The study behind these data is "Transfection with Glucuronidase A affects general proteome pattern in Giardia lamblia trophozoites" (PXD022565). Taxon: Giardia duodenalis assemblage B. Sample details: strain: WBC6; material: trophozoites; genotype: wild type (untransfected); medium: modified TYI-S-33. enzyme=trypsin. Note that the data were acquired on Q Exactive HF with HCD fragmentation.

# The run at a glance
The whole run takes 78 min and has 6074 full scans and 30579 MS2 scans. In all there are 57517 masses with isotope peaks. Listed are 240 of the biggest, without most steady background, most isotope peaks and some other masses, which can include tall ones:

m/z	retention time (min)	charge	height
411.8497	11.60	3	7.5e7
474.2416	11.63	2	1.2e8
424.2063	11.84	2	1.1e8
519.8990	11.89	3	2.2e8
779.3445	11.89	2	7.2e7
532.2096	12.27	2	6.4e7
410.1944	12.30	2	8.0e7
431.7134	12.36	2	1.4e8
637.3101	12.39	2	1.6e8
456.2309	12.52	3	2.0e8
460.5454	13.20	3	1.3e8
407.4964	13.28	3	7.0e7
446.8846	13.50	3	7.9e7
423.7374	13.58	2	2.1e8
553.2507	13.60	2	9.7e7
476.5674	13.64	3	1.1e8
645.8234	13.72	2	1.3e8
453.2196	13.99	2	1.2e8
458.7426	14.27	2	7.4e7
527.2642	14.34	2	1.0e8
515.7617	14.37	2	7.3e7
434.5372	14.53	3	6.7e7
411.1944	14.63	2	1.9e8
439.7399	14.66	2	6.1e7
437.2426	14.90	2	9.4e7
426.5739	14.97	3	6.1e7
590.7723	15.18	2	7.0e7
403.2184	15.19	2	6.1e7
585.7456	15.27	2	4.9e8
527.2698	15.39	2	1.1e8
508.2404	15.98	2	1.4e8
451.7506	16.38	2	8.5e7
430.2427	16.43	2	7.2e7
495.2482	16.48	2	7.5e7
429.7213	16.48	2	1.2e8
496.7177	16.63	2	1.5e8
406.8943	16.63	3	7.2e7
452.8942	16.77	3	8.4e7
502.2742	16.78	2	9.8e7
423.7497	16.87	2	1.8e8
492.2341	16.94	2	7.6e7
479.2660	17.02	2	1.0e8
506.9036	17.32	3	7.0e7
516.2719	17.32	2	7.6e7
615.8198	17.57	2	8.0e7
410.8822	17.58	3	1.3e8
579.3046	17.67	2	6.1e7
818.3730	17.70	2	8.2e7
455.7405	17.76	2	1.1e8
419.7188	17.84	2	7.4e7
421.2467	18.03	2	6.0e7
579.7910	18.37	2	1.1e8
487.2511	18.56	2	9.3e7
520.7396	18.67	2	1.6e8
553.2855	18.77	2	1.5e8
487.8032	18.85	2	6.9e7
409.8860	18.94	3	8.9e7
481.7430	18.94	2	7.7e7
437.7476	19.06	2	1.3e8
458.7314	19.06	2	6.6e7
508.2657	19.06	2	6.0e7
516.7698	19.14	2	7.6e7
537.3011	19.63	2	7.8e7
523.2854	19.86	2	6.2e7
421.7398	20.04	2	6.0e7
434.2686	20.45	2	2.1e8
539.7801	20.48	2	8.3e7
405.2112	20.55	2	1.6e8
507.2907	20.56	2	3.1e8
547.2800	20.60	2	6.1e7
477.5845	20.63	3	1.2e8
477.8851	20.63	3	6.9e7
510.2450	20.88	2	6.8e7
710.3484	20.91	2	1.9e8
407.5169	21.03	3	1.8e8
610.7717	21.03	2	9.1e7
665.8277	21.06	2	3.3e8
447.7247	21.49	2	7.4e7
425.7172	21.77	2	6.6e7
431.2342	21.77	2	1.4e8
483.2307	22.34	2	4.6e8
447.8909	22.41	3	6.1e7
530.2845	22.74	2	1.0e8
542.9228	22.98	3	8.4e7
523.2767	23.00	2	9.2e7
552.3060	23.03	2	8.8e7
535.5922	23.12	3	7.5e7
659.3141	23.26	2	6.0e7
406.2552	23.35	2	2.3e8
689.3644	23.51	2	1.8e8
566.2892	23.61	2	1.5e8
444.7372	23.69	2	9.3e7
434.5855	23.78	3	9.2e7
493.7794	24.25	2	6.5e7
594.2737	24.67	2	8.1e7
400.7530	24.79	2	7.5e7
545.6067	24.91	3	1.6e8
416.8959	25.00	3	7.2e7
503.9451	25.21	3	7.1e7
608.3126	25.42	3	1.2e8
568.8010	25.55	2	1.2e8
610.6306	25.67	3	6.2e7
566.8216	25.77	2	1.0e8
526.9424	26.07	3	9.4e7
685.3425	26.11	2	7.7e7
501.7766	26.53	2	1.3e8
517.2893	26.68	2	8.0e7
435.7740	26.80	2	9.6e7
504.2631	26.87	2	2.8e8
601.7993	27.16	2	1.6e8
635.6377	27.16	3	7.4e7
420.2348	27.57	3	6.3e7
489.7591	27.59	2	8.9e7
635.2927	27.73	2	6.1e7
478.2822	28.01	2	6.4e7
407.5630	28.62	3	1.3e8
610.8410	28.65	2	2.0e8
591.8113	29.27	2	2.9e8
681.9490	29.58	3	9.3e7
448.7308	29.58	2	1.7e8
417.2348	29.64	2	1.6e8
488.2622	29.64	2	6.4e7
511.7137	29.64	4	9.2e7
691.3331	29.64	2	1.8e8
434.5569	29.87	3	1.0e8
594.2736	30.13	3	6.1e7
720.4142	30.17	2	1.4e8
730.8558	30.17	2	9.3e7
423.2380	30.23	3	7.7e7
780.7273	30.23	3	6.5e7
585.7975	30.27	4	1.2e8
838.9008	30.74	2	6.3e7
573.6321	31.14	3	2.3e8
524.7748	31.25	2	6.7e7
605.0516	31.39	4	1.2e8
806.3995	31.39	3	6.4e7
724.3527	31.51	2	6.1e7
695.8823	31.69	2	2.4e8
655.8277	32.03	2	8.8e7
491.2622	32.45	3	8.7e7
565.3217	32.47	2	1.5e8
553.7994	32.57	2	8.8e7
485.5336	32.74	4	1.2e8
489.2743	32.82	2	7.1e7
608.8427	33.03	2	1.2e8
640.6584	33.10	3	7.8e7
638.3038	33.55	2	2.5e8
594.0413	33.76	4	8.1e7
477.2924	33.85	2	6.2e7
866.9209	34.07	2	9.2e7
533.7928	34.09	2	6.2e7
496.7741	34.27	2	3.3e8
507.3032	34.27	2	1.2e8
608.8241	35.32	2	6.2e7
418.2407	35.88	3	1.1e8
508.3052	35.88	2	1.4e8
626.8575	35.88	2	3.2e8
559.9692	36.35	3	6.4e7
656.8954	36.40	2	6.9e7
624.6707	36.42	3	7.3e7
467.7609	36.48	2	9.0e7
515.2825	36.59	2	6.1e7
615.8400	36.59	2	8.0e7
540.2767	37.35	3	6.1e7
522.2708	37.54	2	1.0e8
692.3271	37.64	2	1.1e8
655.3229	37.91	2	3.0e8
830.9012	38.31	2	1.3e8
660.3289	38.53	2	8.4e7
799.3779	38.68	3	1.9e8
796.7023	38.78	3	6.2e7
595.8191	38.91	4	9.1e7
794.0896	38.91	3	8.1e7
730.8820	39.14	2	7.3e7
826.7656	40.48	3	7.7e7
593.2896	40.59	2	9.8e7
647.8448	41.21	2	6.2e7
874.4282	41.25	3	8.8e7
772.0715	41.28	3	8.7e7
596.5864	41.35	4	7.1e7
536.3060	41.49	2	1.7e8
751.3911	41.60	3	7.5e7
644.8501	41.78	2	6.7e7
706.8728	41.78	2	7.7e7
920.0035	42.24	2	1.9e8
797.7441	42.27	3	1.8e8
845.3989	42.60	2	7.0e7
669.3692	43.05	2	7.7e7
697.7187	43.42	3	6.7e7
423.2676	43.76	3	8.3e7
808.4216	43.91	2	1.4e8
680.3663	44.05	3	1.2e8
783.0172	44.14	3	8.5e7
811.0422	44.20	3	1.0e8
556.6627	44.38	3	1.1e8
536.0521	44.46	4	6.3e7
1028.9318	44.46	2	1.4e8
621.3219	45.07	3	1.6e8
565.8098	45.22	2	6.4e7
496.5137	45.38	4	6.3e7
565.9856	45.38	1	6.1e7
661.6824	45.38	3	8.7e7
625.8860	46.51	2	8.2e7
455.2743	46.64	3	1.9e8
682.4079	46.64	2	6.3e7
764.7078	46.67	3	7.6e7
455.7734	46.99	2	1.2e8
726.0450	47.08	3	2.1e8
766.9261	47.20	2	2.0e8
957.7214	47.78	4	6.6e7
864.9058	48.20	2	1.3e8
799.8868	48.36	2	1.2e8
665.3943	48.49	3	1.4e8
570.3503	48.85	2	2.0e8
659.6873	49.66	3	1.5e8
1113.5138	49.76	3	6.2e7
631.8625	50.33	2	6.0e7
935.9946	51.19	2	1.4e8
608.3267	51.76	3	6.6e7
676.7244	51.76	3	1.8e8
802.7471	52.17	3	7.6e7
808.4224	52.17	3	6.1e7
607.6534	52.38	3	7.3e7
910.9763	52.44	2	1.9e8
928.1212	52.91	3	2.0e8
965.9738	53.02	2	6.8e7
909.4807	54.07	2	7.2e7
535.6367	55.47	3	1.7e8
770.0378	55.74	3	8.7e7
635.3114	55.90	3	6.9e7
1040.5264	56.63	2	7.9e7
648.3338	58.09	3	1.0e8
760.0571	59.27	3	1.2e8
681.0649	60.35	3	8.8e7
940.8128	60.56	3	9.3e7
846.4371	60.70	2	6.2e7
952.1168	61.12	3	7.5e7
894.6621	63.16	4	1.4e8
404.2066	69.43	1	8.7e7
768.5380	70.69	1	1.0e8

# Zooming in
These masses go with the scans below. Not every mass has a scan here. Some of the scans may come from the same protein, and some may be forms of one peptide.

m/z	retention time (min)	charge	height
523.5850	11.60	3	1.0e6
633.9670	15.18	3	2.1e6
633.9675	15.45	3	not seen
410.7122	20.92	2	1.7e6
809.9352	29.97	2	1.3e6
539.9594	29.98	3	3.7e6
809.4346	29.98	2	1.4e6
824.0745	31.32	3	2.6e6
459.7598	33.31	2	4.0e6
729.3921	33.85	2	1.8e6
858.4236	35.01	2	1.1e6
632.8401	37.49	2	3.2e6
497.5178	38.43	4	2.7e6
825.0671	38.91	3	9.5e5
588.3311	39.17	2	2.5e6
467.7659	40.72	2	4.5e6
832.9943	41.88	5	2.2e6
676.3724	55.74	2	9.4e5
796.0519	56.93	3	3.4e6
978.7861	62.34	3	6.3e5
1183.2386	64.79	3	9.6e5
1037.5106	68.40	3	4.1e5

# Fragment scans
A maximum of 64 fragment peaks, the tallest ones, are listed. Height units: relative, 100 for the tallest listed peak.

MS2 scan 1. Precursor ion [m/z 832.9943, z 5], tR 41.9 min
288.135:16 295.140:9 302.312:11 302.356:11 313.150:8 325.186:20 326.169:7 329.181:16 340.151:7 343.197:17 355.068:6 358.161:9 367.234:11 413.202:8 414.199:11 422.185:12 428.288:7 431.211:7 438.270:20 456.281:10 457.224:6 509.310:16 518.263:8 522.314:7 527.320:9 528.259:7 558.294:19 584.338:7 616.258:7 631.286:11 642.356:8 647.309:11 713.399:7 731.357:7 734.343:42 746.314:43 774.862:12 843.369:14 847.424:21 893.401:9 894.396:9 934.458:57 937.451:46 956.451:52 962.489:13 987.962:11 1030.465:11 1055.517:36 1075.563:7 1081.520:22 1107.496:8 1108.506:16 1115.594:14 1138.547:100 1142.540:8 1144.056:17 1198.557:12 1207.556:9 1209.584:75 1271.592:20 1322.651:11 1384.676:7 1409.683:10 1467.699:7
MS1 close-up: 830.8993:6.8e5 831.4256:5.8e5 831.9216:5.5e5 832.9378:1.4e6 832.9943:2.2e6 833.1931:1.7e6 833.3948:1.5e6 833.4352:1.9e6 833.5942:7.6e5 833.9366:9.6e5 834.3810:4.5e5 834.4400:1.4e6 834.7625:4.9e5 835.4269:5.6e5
Top hit: no reliable match
Seems to contain ions of: ALASLAGFSISEQQSR (2+), giving b4 343.197, b5 456.281, b6 527.320, b7 584.338, y5 647.309, y6 734.343, y7 847.424, y8 934.458, y9 1081.520, y10 1138.547, y11 1209.584

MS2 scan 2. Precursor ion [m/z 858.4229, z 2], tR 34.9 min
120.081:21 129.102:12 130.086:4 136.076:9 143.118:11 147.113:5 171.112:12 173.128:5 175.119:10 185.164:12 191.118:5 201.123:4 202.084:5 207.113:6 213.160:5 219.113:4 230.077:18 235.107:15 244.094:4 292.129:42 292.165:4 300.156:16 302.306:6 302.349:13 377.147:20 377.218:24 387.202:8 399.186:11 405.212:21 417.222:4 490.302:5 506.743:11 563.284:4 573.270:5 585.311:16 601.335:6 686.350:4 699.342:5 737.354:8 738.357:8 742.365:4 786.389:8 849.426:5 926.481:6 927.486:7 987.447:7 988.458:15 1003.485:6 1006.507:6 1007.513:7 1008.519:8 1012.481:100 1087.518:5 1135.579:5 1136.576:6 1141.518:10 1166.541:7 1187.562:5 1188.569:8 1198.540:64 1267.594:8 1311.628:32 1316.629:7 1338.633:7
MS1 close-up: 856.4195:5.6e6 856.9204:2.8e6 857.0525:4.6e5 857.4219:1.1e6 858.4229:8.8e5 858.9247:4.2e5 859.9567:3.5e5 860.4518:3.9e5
Top hit: SFGIIGEPESNPAGANR, 99%
Peak assignments:
  120.081 imm. F
  143.118 int GI-CO
  171.112 int GI
  175.119 y1
  202.084 int SN
  207.113 a2
  235.107 b2
  292.129 b3
  300.156 int IGE
  377.218 a4
  387.202 b4-H2O
  405.212 b4
  417.222 y4
  506.743 y10++
  585.311 y6
  686.350 b7-H2O
  699.342 y7
  786.389 y8
  849.426 prec-H2O++
  1012.481 y10
  1141.518 y11
  1198.540 y12
  1311.628 y13
  1338.633 b14-H2O

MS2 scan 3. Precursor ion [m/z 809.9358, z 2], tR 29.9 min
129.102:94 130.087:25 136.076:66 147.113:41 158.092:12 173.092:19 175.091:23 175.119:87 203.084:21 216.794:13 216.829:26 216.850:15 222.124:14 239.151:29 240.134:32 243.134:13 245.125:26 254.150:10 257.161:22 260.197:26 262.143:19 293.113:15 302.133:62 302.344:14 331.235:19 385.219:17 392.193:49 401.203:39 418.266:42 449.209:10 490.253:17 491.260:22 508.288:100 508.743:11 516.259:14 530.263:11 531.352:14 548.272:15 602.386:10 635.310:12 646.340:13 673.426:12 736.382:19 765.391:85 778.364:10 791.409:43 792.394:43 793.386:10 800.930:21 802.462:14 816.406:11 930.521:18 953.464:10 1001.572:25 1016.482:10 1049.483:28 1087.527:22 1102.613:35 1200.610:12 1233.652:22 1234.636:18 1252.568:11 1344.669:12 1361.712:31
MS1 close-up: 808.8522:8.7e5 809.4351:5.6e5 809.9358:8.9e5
Top hit: KQQMTAQEAAISALK picked at isotope +1, 99%
Peak assignments:
  129.102 y1-H2O
  130.087 y1-NH3
  147.113 y1
  239.151 b2-H2O
  240.134 b2-NH3
  257.161 b2
  260.197 y2
  331.235 y3
  385.219 b3
  418.266 y4
  508.743 b9++
  516.259 b4
  531.352 y5
  602.386 y6
  635.310 b12-H2O++
  673.426 y7
  736.382 b14++
  800.930 prec-NH3++
  802.462 y8
  816.406 b7
  930.521 y9
  1001.572 y10
  1016.482 b9
  1087.527 b10
  1102.613 y11
  1200.610 b11
  1233.652 y12
  1344.669 y13-NH3
  1361.712 y13

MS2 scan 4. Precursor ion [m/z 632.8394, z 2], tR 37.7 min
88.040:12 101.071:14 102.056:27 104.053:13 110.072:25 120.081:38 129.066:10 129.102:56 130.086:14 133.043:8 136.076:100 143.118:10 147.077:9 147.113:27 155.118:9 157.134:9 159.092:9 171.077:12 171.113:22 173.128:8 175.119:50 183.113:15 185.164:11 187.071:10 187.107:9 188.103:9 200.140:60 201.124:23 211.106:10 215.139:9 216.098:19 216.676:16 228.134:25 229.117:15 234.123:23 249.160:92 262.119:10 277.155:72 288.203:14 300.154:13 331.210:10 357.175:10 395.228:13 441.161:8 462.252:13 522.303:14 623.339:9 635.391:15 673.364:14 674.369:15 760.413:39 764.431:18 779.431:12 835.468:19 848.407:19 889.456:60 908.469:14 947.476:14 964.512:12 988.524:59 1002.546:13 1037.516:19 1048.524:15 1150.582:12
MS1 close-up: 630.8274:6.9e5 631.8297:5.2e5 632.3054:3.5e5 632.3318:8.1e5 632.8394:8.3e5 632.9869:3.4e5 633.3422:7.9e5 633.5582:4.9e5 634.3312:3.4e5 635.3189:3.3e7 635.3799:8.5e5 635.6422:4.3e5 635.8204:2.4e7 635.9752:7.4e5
Top hit: YLVEQGIMGVR, 99%
Peak assignments:
  101.071 imm. Q
  102.056 imm. E
  104.053 imm. M
  136.076 imm. Y
  175.119 y1
  249.160 a2
  277.155 b2
  331.210 y3
  357.175 int VEQ
  462.252 y4
  760.413 y7
  889.456 y8
  988.524 y9

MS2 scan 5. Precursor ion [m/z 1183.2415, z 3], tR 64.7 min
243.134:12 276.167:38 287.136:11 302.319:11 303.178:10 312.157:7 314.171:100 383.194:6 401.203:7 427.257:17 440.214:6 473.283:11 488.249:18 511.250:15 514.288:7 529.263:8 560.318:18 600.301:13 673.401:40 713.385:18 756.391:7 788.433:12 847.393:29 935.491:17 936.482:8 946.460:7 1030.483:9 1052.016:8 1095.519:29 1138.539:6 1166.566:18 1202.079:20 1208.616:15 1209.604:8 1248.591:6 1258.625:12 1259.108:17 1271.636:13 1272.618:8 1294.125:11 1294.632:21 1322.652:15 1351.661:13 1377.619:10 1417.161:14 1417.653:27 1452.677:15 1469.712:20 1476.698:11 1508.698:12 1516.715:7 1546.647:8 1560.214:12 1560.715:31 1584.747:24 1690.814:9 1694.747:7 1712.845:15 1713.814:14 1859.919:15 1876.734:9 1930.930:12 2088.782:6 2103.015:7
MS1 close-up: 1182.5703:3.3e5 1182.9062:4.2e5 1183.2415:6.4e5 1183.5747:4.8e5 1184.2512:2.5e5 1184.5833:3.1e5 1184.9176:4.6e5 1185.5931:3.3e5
Top hit: AIEISQAMDALAGGDTAAFKDFNLC[+57.0215]FDLSGIQR picked at isotope +2, 99%
Peak assignments:
  243.134 int IE
  287.136 int SQA
  303.178 y2
  314.171 b3
  427.257 b4
  473.283 y4
  514.288 b5
  560.318 y5
  673.401 y6
  713.385 b7
  788.433 y7
  935.491 y8
  1030.483 b10
  1052.016 y18++
  1095.519 y9
  1166.566 y21++
  1202.079 y22++
  1208.616 y10
  1258.625 y23++
  1271.636 b13
  1294.125 y24++
  1294.632 y24++ iso1
  1322.652 y11
  1351.661 y25++
  1417.161 y26++
  1417.653 y26++ iso1
  1452.677 y27++
  1469.712 y12
  1516.715 y28++
  1560.214 y29++
  1560.715 y29++ iso1
  1584.747 y13
  1712.845 y14
  1859.919 y15
  1930.930 y16
  2103.015 y18

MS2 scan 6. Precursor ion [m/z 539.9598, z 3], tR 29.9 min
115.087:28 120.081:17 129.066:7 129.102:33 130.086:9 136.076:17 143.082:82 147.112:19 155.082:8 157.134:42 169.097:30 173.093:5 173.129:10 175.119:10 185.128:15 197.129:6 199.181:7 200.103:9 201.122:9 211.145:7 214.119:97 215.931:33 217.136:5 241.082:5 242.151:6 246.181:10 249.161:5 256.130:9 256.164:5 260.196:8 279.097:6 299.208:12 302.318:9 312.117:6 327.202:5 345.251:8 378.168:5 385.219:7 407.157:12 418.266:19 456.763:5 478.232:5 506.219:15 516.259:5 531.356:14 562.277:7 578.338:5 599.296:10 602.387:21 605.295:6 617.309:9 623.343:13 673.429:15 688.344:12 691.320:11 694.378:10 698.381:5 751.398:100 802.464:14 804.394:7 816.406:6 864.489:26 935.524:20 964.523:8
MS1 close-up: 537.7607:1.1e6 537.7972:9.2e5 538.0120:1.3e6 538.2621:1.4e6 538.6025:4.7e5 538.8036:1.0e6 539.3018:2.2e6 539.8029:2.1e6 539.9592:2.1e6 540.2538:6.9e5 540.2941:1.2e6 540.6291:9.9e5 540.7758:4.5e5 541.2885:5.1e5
Top hit: KQQMTAQEAAISALK, 99%
Peak assignments:
  120.081 b2-H2O++
  129.102 y1-H2O
  130.086 y1-NH3
  147.112 y1
  201.122 y4-NH3++
  260.196 y2
  385.219 b3
  418.266 y4
  456.763 y9-H2O++
  516.259 b4
  531.356 y5
  599.296 b5-H2O
  602.387 y6
  617.309 b5
  673.429 y7
  688.344 b6
  802.464 y8
  816.406 b7

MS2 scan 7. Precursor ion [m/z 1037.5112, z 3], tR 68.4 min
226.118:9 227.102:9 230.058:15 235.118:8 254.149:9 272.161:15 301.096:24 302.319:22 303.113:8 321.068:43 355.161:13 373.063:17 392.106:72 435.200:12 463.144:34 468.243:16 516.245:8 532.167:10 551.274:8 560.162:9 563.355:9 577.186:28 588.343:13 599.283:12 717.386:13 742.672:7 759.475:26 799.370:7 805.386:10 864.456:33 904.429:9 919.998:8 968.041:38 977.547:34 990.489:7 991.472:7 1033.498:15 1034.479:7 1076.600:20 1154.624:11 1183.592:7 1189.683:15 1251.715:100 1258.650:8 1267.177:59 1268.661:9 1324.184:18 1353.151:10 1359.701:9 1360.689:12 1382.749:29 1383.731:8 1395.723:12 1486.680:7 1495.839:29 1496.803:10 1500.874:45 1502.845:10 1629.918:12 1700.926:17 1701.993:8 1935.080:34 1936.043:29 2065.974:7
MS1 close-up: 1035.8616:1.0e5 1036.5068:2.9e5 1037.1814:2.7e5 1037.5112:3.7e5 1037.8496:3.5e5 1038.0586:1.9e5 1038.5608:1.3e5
Top hit: unknown

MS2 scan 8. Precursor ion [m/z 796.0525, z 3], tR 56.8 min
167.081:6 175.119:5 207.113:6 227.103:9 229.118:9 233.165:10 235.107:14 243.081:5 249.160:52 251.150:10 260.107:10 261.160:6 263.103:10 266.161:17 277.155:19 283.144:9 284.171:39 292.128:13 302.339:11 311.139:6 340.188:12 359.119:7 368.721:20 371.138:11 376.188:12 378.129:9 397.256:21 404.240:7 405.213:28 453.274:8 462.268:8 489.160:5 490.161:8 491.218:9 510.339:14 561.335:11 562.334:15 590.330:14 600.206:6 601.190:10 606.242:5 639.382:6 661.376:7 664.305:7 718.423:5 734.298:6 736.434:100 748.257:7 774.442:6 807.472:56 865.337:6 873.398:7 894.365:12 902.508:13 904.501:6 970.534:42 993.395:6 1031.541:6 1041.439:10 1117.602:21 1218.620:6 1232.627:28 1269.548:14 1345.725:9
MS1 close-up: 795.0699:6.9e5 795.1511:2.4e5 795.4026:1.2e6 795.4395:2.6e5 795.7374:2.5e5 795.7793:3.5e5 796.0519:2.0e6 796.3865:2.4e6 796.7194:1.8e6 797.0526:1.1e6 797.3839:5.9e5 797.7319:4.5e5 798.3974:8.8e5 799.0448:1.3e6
Top hit: LYQMQDDFLDFYAPEILHK, 99%
Peak assignments:
  207.113 int YA-CO
  227.103 int PE
  229.118 int LD
  233.165 int FL-CO
  235.107 int YA
  249.160 a2
  251.150 int LH
  260.107 int QM
  261.160 int FL
  263.103 int DF
  266.161 y2-H2O
  277.155 b2
  283.144 int FY-CO
  284.171 y2
  292.128 int YQ
  311.139 int FY
  340.188 int PEI
  359.119 int QDD
  368.721 y6++
  376.188 int DFL
  378.129 int DDF
  397.256 y3
  404.240 y7++
  405.213 b3
  453.274 int PEIL
  490.161 int MQDD
  510.339 y4
  590.330 int PEILH
  639.382 y5
  718.423 y6-H2O
  736.434 y6
  807.472 y7
  894.365 b7
  970.534 y8
  1041.439 b8
  1117.602 y9
  1232.627 y10
  1269.548 b10
  1345.725 y11

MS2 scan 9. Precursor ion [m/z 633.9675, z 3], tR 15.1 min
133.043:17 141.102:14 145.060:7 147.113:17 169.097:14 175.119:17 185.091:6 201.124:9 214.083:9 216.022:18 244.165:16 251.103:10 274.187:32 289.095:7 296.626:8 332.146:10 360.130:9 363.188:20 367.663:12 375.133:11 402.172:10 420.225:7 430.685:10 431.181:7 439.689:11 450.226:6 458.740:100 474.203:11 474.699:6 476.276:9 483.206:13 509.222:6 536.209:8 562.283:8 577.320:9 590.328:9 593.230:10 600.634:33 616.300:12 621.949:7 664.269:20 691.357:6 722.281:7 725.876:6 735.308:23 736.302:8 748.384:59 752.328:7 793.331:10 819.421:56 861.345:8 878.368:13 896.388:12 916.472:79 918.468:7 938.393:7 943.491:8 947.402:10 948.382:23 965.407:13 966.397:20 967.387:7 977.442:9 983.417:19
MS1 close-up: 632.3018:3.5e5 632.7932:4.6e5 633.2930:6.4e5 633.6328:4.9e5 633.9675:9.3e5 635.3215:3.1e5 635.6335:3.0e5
Top hit: QTGEHGAASGSPAGNTLSEK picked at isotope +1, 99%
Peak assignments:
  141.102 int PA-CO
  145.060 int SG
  147.113 y1
  169.097 int PA
  185.091 int SP
  201.124 int LS
  296.626 b6-H2O++
  332.146 b7-H2O++
  363.188 y3
  367.663 b8-H2O++
  439.689 b10-H2O++
  450.226 y9-NH3++
  458.740 y9++
  476.276 y4
  483.206 b11-H2O++
  536.209 b5-NH3
  577.320 y5
  593.230 b6-NH3
  664.269 b7-NH3
  691.357 y6
  735.308 b8-NH3
  748.384 y7
  752.328 b8
  819.421 y8
  878.368 b10-H2O
  896.388 b10
  916.472 y9
  965.407 b11-H2O
  966.397 b11-NH3
  983.417 b11

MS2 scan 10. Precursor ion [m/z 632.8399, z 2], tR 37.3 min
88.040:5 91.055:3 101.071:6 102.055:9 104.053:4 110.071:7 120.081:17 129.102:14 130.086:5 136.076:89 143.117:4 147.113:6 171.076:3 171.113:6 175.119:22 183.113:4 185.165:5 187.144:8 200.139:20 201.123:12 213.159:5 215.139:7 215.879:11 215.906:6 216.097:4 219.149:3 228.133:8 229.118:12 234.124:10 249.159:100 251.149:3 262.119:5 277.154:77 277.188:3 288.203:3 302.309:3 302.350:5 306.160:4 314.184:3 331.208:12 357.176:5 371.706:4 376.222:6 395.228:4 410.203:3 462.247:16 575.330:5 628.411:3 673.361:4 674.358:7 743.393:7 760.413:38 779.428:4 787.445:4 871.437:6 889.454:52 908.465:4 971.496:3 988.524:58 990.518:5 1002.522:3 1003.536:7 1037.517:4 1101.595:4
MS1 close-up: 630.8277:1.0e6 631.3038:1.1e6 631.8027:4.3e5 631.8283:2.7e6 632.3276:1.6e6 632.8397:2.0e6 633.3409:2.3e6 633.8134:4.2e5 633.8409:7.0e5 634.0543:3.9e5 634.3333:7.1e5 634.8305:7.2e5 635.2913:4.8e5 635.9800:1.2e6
The same precursor as scan 4 and at about the same time. Recurring here: that scan's b2, y1, y3, y4, y7, y8 and y9.
Top hit: YLVEQGIMGVR, 99%
Peak assignments:
  101.071 imm. Q
  102.055 imm. E
  104.053 imm. M
  136.076 imm. Y
  143.117 int GI-CO
  171.113 int GI
  175.119 y1
  185.165 int LV-CO
  201.123 int VE-CO
  213.159 int LV
  229.118 int VE
  249.159 a2
  277.154 b2
  314.184 y3-NH3
  331.208 y3
  357.176 int VEQ
  376.222 b3
  462.247 y4
  575.330 y5
  743.393 y7-NH3
  760.413 y7
  871.437 y8-H2O
  889.454 y8
  971.496 y9-NH3
  988.524 y9
  1101.595 y10

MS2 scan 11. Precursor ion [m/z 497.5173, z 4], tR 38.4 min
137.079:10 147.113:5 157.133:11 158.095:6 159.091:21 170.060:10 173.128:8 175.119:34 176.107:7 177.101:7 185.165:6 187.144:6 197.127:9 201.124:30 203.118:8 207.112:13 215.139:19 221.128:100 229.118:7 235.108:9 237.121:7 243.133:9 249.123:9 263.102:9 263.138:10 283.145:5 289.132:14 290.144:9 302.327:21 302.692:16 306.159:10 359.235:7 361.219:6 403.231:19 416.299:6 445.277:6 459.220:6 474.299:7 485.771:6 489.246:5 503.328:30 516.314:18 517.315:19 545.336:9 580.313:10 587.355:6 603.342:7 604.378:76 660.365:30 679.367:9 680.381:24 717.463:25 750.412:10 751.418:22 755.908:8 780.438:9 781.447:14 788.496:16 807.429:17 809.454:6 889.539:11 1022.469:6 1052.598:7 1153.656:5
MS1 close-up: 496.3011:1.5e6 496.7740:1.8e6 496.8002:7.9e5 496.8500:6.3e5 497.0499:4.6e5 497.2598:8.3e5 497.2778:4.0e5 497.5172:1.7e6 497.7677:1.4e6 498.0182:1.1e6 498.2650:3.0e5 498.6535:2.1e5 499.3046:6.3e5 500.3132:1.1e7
Top hit: TFDLNDKTYTAITSLKR, 99%
Peak assignments:
  158.095 y1-NH3
  173.128 int SL-CO
  175.119 y1
  187.144 int IT-CO
  197.127 int IT-H2O
  201.124 int SL
  215.139 int IT
  221.128 a2
  229.118 int DL
  235.108 int FD-CO
  249.123 b2
  263.102 int FD
  302.692 y5++
  359.235 y6++
  416.299 y3
  445.277 y8++
  459.220 b4-H2O
  503.328 y4
  580.313 y15+++
  587.355 y5-NH3
  604.378 y5
  717.463 y6
  755.908 y13++
  788.496 y7
  889.539 y8
  1052.598 y9
  1153.656 y10

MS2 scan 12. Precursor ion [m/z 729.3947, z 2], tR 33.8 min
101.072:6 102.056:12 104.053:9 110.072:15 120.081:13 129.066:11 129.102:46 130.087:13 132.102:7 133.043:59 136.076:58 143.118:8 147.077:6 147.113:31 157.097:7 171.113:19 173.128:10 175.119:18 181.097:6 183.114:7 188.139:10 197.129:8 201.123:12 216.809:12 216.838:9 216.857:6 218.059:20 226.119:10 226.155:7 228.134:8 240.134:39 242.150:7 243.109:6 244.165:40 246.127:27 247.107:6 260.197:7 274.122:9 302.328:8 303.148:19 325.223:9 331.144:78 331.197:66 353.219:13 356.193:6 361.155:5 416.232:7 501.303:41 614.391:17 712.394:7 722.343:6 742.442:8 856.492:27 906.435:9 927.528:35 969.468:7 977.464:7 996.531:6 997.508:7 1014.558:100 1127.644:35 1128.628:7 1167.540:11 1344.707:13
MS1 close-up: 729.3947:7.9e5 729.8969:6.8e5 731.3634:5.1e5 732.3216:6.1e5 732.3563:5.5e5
Top hit: IGC[+57.0215]LSANQIGISPK, 99%
Peak assignments:
  101.072 imm. Q
  129.102 y1-H2O
  130.087 y1-NH3
  133.043 imm. C(cam)
  143.118 a2
  147.113 y1
  171.113 b2
  173.128 int LS-CO
  183.114 int LS-H2O
  201.123 int LS
  218.059 int GC[+57.0215]
  226.155 y2-H2O
  242.150 int QI
  243.109 int NQ
  244.165 y2
  246.127 int C[+57.0215]L-CO
  274.122 int C[+57.0215]L
  303.148 a3
  331.144 b3
  331.197 y3
  356.193 int NQI
  361.155 int C[+57.0215]LS
  501.303 y5
  614.391 y6
  742.442 y7
  856.492 y8
  927.528 y9
  1014.558 y10
  1127.644 y11

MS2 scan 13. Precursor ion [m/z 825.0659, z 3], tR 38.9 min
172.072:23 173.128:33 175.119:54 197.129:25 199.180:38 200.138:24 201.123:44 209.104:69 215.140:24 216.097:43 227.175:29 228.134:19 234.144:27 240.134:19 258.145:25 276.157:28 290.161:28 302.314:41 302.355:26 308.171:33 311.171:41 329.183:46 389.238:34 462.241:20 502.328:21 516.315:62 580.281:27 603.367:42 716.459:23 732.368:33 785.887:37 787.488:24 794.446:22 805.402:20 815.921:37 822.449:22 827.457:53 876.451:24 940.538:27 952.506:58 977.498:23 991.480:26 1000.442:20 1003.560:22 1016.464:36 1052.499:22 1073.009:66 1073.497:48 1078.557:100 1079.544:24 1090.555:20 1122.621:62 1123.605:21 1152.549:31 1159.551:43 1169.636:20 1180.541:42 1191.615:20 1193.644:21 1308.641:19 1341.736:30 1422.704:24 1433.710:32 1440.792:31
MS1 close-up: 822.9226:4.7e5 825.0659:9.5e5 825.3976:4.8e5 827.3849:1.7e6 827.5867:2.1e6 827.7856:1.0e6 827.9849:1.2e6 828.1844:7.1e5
Top hit: ISQIENSMHNDNSSEAITLLEK, 99%
Peak assignments:
  173.128 a2
  201.123 b2
  258.145 y2-H2O
  276.157 y2
  311.171 b3-H2O
  329.183 b3
  389.238 y3
  502.328 y4
  603.367 y5
  716.459 y6
  785.887 y14++
  787.488 y7
  1003.560 y9
  1016.464 y18++
  1073.009 y19++
  1180.541 y21++
  1433.710 y13

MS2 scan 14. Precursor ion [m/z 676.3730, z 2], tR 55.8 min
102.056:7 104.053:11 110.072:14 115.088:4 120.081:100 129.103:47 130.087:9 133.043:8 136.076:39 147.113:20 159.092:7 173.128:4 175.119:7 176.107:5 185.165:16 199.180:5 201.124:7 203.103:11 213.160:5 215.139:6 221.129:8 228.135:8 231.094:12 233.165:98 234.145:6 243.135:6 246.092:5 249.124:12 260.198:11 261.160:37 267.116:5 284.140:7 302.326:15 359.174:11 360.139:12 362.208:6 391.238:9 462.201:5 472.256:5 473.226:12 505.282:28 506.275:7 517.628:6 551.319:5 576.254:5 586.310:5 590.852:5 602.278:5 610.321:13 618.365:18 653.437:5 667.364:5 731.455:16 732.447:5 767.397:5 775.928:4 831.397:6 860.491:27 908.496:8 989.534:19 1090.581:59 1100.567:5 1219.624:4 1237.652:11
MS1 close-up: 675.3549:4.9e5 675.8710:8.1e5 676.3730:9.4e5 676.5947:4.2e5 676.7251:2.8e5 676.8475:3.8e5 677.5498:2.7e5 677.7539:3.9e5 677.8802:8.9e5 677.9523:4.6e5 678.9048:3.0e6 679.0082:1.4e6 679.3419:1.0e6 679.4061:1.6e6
Top hit: IFTEELINMLK picked at isotope +1, 99%
Peak assignments:
  102.056 imm. E
  104.053 imm. M
  120.081 imm. F
  129.103 y1-H2O
  130.087 y1-NH3
  147.113 y1
  215.139 int EL-CO
  221.129 int FT-CO
  228.135 int IN
  233.165 a2
  243.135 int EL
  246.092 int NM
  249.124 int FT
  260.198 y2
  261.160 b2
  359.174 int INM
  360.139 int TEE
  362.208 b3
  391.238 y3
  472.256 int LINM
  473.226 int TEEL
  505.282 y4
  602.278 b5-H2O
  610.321 y10-H2O++
  618.365 y5
  667.364 prec-NH3++
  731.455 y6
  860.491 y7
  989.534 y8
  1090.581 y9
  1237.652 y10

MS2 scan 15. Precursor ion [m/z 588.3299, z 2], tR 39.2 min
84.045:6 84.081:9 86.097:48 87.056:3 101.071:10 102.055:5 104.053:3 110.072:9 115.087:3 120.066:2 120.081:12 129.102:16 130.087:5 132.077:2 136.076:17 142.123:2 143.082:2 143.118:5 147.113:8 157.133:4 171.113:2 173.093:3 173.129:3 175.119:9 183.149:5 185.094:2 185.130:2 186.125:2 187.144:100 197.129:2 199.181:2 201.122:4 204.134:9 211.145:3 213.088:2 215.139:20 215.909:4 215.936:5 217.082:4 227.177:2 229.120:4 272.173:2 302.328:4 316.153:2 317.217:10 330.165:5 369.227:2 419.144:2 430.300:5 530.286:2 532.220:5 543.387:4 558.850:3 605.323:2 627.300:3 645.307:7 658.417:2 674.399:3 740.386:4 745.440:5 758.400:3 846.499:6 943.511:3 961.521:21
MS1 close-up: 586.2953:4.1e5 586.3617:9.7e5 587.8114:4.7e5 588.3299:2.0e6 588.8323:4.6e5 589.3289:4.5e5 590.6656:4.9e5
Top hit: TLDTSDLLLGK, 99%
Peak assignments:
  84.081 imm. K-NH3
  86.097 imm. L/I
  129.102 y1-H2O
  130.087 y1-NH3
  143.118 int LG-CO
  147.113 y1
  171.113 int LG
  186.125 y2-H2O
  187.144 a2
  197.129 b2-H2O
  199.181 int LL-CO
  201.122 int LD-CO
  204.134 y2
  215.139 b2
  217.082 int DT
  227.177 int LL
  229.120 int LD
  316.153 int SDL
  317.217 y3
  330.165 b3
  419.144 int DTSD
  430.300 y4
  543.387 y5
  658.417 y6
  745.440 y7
  846.499 y8
  943.511 y9-H2O
  961.521 y9

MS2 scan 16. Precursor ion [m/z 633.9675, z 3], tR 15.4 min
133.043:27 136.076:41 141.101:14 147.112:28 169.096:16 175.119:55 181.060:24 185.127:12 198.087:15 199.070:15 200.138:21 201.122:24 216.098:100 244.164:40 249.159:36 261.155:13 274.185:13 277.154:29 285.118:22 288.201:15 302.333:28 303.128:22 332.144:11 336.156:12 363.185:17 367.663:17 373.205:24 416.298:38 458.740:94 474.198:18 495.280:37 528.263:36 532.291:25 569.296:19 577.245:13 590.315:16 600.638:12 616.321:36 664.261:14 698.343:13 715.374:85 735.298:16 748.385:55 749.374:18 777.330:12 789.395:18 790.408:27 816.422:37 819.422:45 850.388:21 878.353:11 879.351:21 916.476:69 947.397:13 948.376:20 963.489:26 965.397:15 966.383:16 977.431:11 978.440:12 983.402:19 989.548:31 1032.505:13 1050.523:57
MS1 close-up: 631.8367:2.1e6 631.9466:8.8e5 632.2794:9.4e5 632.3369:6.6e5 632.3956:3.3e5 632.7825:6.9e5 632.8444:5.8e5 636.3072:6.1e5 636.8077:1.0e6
Top hit: QTGEHGAASGSPAGNTLSEK picked at isotope +1, 90%
Peak assignments:
  147.112 y1
  198.087 int ASG-H2O
  216.098 int ASG
  303.128 int ASGS
  332.144 b7-H2O++
  363.185 y3
  367.663 b8-H2O++
  458.740 y9++
  664.261 b7-NH3
  735.298 b8-NH3
  748.385 y7
  819.422 y8
  879.351 b10-NH3
  916.476 y9
  965.397 b11-H2O
  966.383 b11-NH3

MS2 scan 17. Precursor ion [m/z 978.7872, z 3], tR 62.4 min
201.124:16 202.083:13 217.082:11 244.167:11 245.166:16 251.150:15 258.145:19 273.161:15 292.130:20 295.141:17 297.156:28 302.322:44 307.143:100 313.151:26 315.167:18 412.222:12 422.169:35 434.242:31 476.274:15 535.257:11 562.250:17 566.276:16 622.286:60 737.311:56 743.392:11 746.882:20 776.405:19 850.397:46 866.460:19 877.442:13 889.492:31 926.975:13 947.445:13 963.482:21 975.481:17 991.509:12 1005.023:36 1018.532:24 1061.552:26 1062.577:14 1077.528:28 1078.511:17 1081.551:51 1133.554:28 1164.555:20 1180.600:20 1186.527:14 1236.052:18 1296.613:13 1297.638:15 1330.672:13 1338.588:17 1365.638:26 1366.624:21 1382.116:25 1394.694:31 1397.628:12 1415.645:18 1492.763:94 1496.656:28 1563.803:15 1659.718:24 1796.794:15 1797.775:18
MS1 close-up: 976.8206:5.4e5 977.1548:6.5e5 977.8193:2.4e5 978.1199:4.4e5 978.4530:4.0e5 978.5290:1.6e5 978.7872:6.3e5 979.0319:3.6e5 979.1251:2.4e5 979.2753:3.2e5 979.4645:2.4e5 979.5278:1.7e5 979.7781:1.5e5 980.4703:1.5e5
Top hit: not identified

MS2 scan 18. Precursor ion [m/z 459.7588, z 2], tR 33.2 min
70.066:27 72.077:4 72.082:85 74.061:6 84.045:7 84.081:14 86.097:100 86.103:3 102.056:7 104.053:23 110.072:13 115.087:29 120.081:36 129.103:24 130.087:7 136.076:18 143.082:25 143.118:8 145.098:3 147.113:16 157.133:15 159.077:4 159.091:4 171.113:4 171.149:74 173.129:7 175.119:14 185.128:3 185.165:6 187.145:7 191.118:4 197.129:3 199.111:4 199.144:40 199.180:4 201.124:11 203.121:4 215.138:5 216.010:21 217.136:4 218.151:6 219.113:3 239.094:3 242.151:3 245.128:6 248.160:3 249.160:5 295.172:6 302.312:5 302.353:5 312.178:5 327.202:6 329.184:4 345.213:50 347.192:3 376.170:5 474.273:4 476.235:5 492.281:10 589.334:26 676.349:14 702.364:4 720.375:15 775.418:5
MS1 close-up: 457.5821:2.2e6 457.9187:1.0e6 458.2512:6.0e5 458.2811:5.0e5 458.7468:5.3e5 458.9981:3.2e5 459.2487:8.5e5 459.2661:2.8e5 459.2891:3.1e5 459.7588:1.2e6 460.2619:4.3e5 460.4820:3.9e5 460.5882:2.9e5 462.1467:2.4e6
Top hit: VVMPFPTK, 99%
Peak assignments:
  70.066 imm. P
  72.082 imm. V
  74.061 imm. T
  84.081 imm. K-NH3
  104.053 imm. M
  120.081 imm. F
  129.103 y1-H2O
  130.087 y1-NH3
  147.113 y1
  171.149 a2
  199.144 b2
  245.128 int PF
  248.160 y2
  295.172 y5++
  327.202 y3-H2O
  345.213 y3
  376.170 int MPF
  474.273 y4-H2O
  492.281 y4
  589.334 y5
  702.364 y6-H2O
  720.375 y6

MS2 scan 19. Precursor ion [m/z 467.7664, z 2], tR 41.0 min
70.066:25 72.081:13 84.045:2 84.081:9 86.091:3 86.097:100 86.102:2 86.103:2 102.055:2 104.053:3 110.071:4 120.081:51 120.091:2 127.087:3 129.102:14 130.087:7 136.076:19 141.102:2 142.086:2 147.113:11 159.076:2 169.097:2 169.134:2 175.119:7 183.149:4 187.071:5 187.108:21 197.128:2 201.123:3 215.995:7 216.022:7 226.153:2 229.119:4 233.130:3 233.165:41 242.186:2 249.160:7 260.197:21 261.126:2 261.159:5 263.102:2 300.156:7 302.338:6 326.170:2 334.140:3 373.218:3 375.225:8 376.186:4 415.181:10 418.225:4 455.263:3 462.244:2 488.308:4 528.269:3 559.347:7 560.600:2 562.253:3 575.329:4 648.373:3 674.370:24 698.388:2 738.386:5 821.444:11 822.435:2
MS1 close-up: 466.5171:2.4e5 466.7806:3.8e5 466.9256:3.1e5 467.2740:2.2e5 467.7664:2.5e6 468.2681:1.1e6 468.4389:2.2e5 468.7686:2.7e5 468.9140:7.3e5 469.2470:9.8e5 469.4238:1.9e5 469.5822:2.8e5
Top hit: LFDALDLK, 99%
Peak assignments:
  84.081 imm. K-NH3
  86.097 imm. L/I
  120.081 imm. F
  129.102 y1-H2O
  130.087 y1-NH3
  147.113 y1
  159.076 int DA-CO
  187.071 int DA
  201.123 int LD-CO
  229.119 int LD
  233.165 a2
  242.186 y2-H2O
  260.197 y2
  261.159 b2
  263.102 int FD
  300.156 int DAL
  334.140 int FDA
  375.225 y3
  376.186 b3
  415.181 int DALD
  488.308 y4
  559.347 y5
  674.370 y6
  821.444 y7

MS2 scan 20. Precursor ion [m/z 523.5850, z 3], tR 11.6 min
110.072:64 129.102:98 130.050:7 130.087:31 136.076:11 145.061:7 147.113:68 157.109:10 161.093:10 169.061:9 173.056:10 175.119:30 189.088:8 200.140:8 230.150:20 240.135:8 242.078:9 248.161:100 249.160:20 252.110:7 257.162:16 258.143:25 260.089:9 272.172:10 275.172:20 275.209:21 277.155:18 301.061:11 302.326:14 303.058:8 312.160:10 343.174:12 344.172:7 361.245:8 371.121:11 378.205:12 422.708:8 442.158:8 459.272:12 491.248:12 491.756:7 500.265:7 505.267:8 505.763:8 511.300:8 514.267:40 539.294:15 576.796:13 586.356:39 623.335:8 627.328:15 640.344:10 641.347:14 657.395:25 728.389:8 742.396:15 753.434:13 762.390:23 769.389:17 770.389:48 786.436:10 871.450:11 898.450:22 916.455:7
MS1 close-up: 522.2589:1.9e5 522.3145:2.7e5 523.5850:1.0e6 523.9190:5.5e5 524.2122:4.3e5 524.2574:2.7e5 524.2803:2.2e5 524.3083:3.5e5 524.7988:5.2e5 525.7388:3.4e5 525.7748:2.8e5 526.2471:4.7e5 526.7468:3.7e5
Top hit: EGETSRPPSQTHSR, 90%
Peak assignments:
  110.072 imm. H
  157.109 y1-H2O
  169.061 b2-H2O
  175.119 y1
  500.265 y4
  576.796 y10++
  627.328 y11++
Likely also present: RGEPVTEQK (2+), giving y1 147.113, y2 275.172, b3 343.174, b5 539.294, b6 640.344, b7 769.389

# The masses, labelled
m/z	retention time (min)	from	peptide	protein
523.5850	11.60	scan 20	EGETSRPPSQTHSR	-
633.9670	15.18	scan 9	QTGEHGAASGSPAGNTLSEK picked at isotope +1	-
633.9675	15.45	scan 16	QTGEHGAASGSPAGNTLSEK picked at isotope +1	-
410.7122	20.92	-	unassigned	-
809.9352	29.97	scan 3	KQQMTAQEAAISALK picked at isotope +1	-
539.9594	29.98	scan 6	KQQMTAQEAAISALK	-
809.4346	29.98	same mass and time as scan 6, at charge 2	KQQMTAQEAAISALK	-
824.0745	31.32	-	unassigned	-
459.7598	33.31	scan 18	VVMPFPTK	-
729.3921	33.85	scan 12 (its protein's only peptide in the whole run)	IGC[+57.0215]LSANQIGISPK	Metalloprotease/ insulinase family/ Zn-dependent peptidase (A0A132NVR3) (rests on one peptide)
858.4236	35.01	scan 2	SFGIIGEPESNPAGANR	-
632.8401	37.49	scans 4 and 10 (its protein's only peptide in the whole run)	YLVEQGIMGVR	T-complex protein 1 subunit alpha (A0A132NU95) (rests on one peptide)
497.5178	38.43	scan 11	TFDLNDKTYTAITSLKR	-
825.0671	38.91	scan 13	ISQIENSMHNDNSSEAITLLEK	-
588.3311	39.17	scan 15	TLDTSDLLLGK	-
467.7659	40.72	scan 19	LFDALDLK	Farnesyl diphosphate/trans-isoprenyl diphosphate synthase (A0A132P0B9)
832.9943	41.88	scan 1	unassigned	-
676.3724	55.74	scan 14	IFTEELINMLK picked at isotope +1	-
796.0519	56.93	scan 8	LYQMQDDFLDFYAPEILHK	Farnesyl diphosphate/trans-isoprenyl diphosphate synthase (A0A132P0B9)
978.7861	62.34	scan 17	unassigned	-
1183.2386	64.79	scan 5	AIEISQAMDALAGGDTAAFKDFNLC[+57.0215]FDLSGIQR picked at isotope +2	-
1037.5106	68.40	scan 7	unassigned	-

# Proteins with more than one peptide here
- Scans 8 and 19: 2 peptides of Farnesyl diphosphate/trans-isoprenyl diphosphate synthase (QR46_0235, A0A132P0B9). These scans cover residues 280-298 and 351-358 of its 407 residues.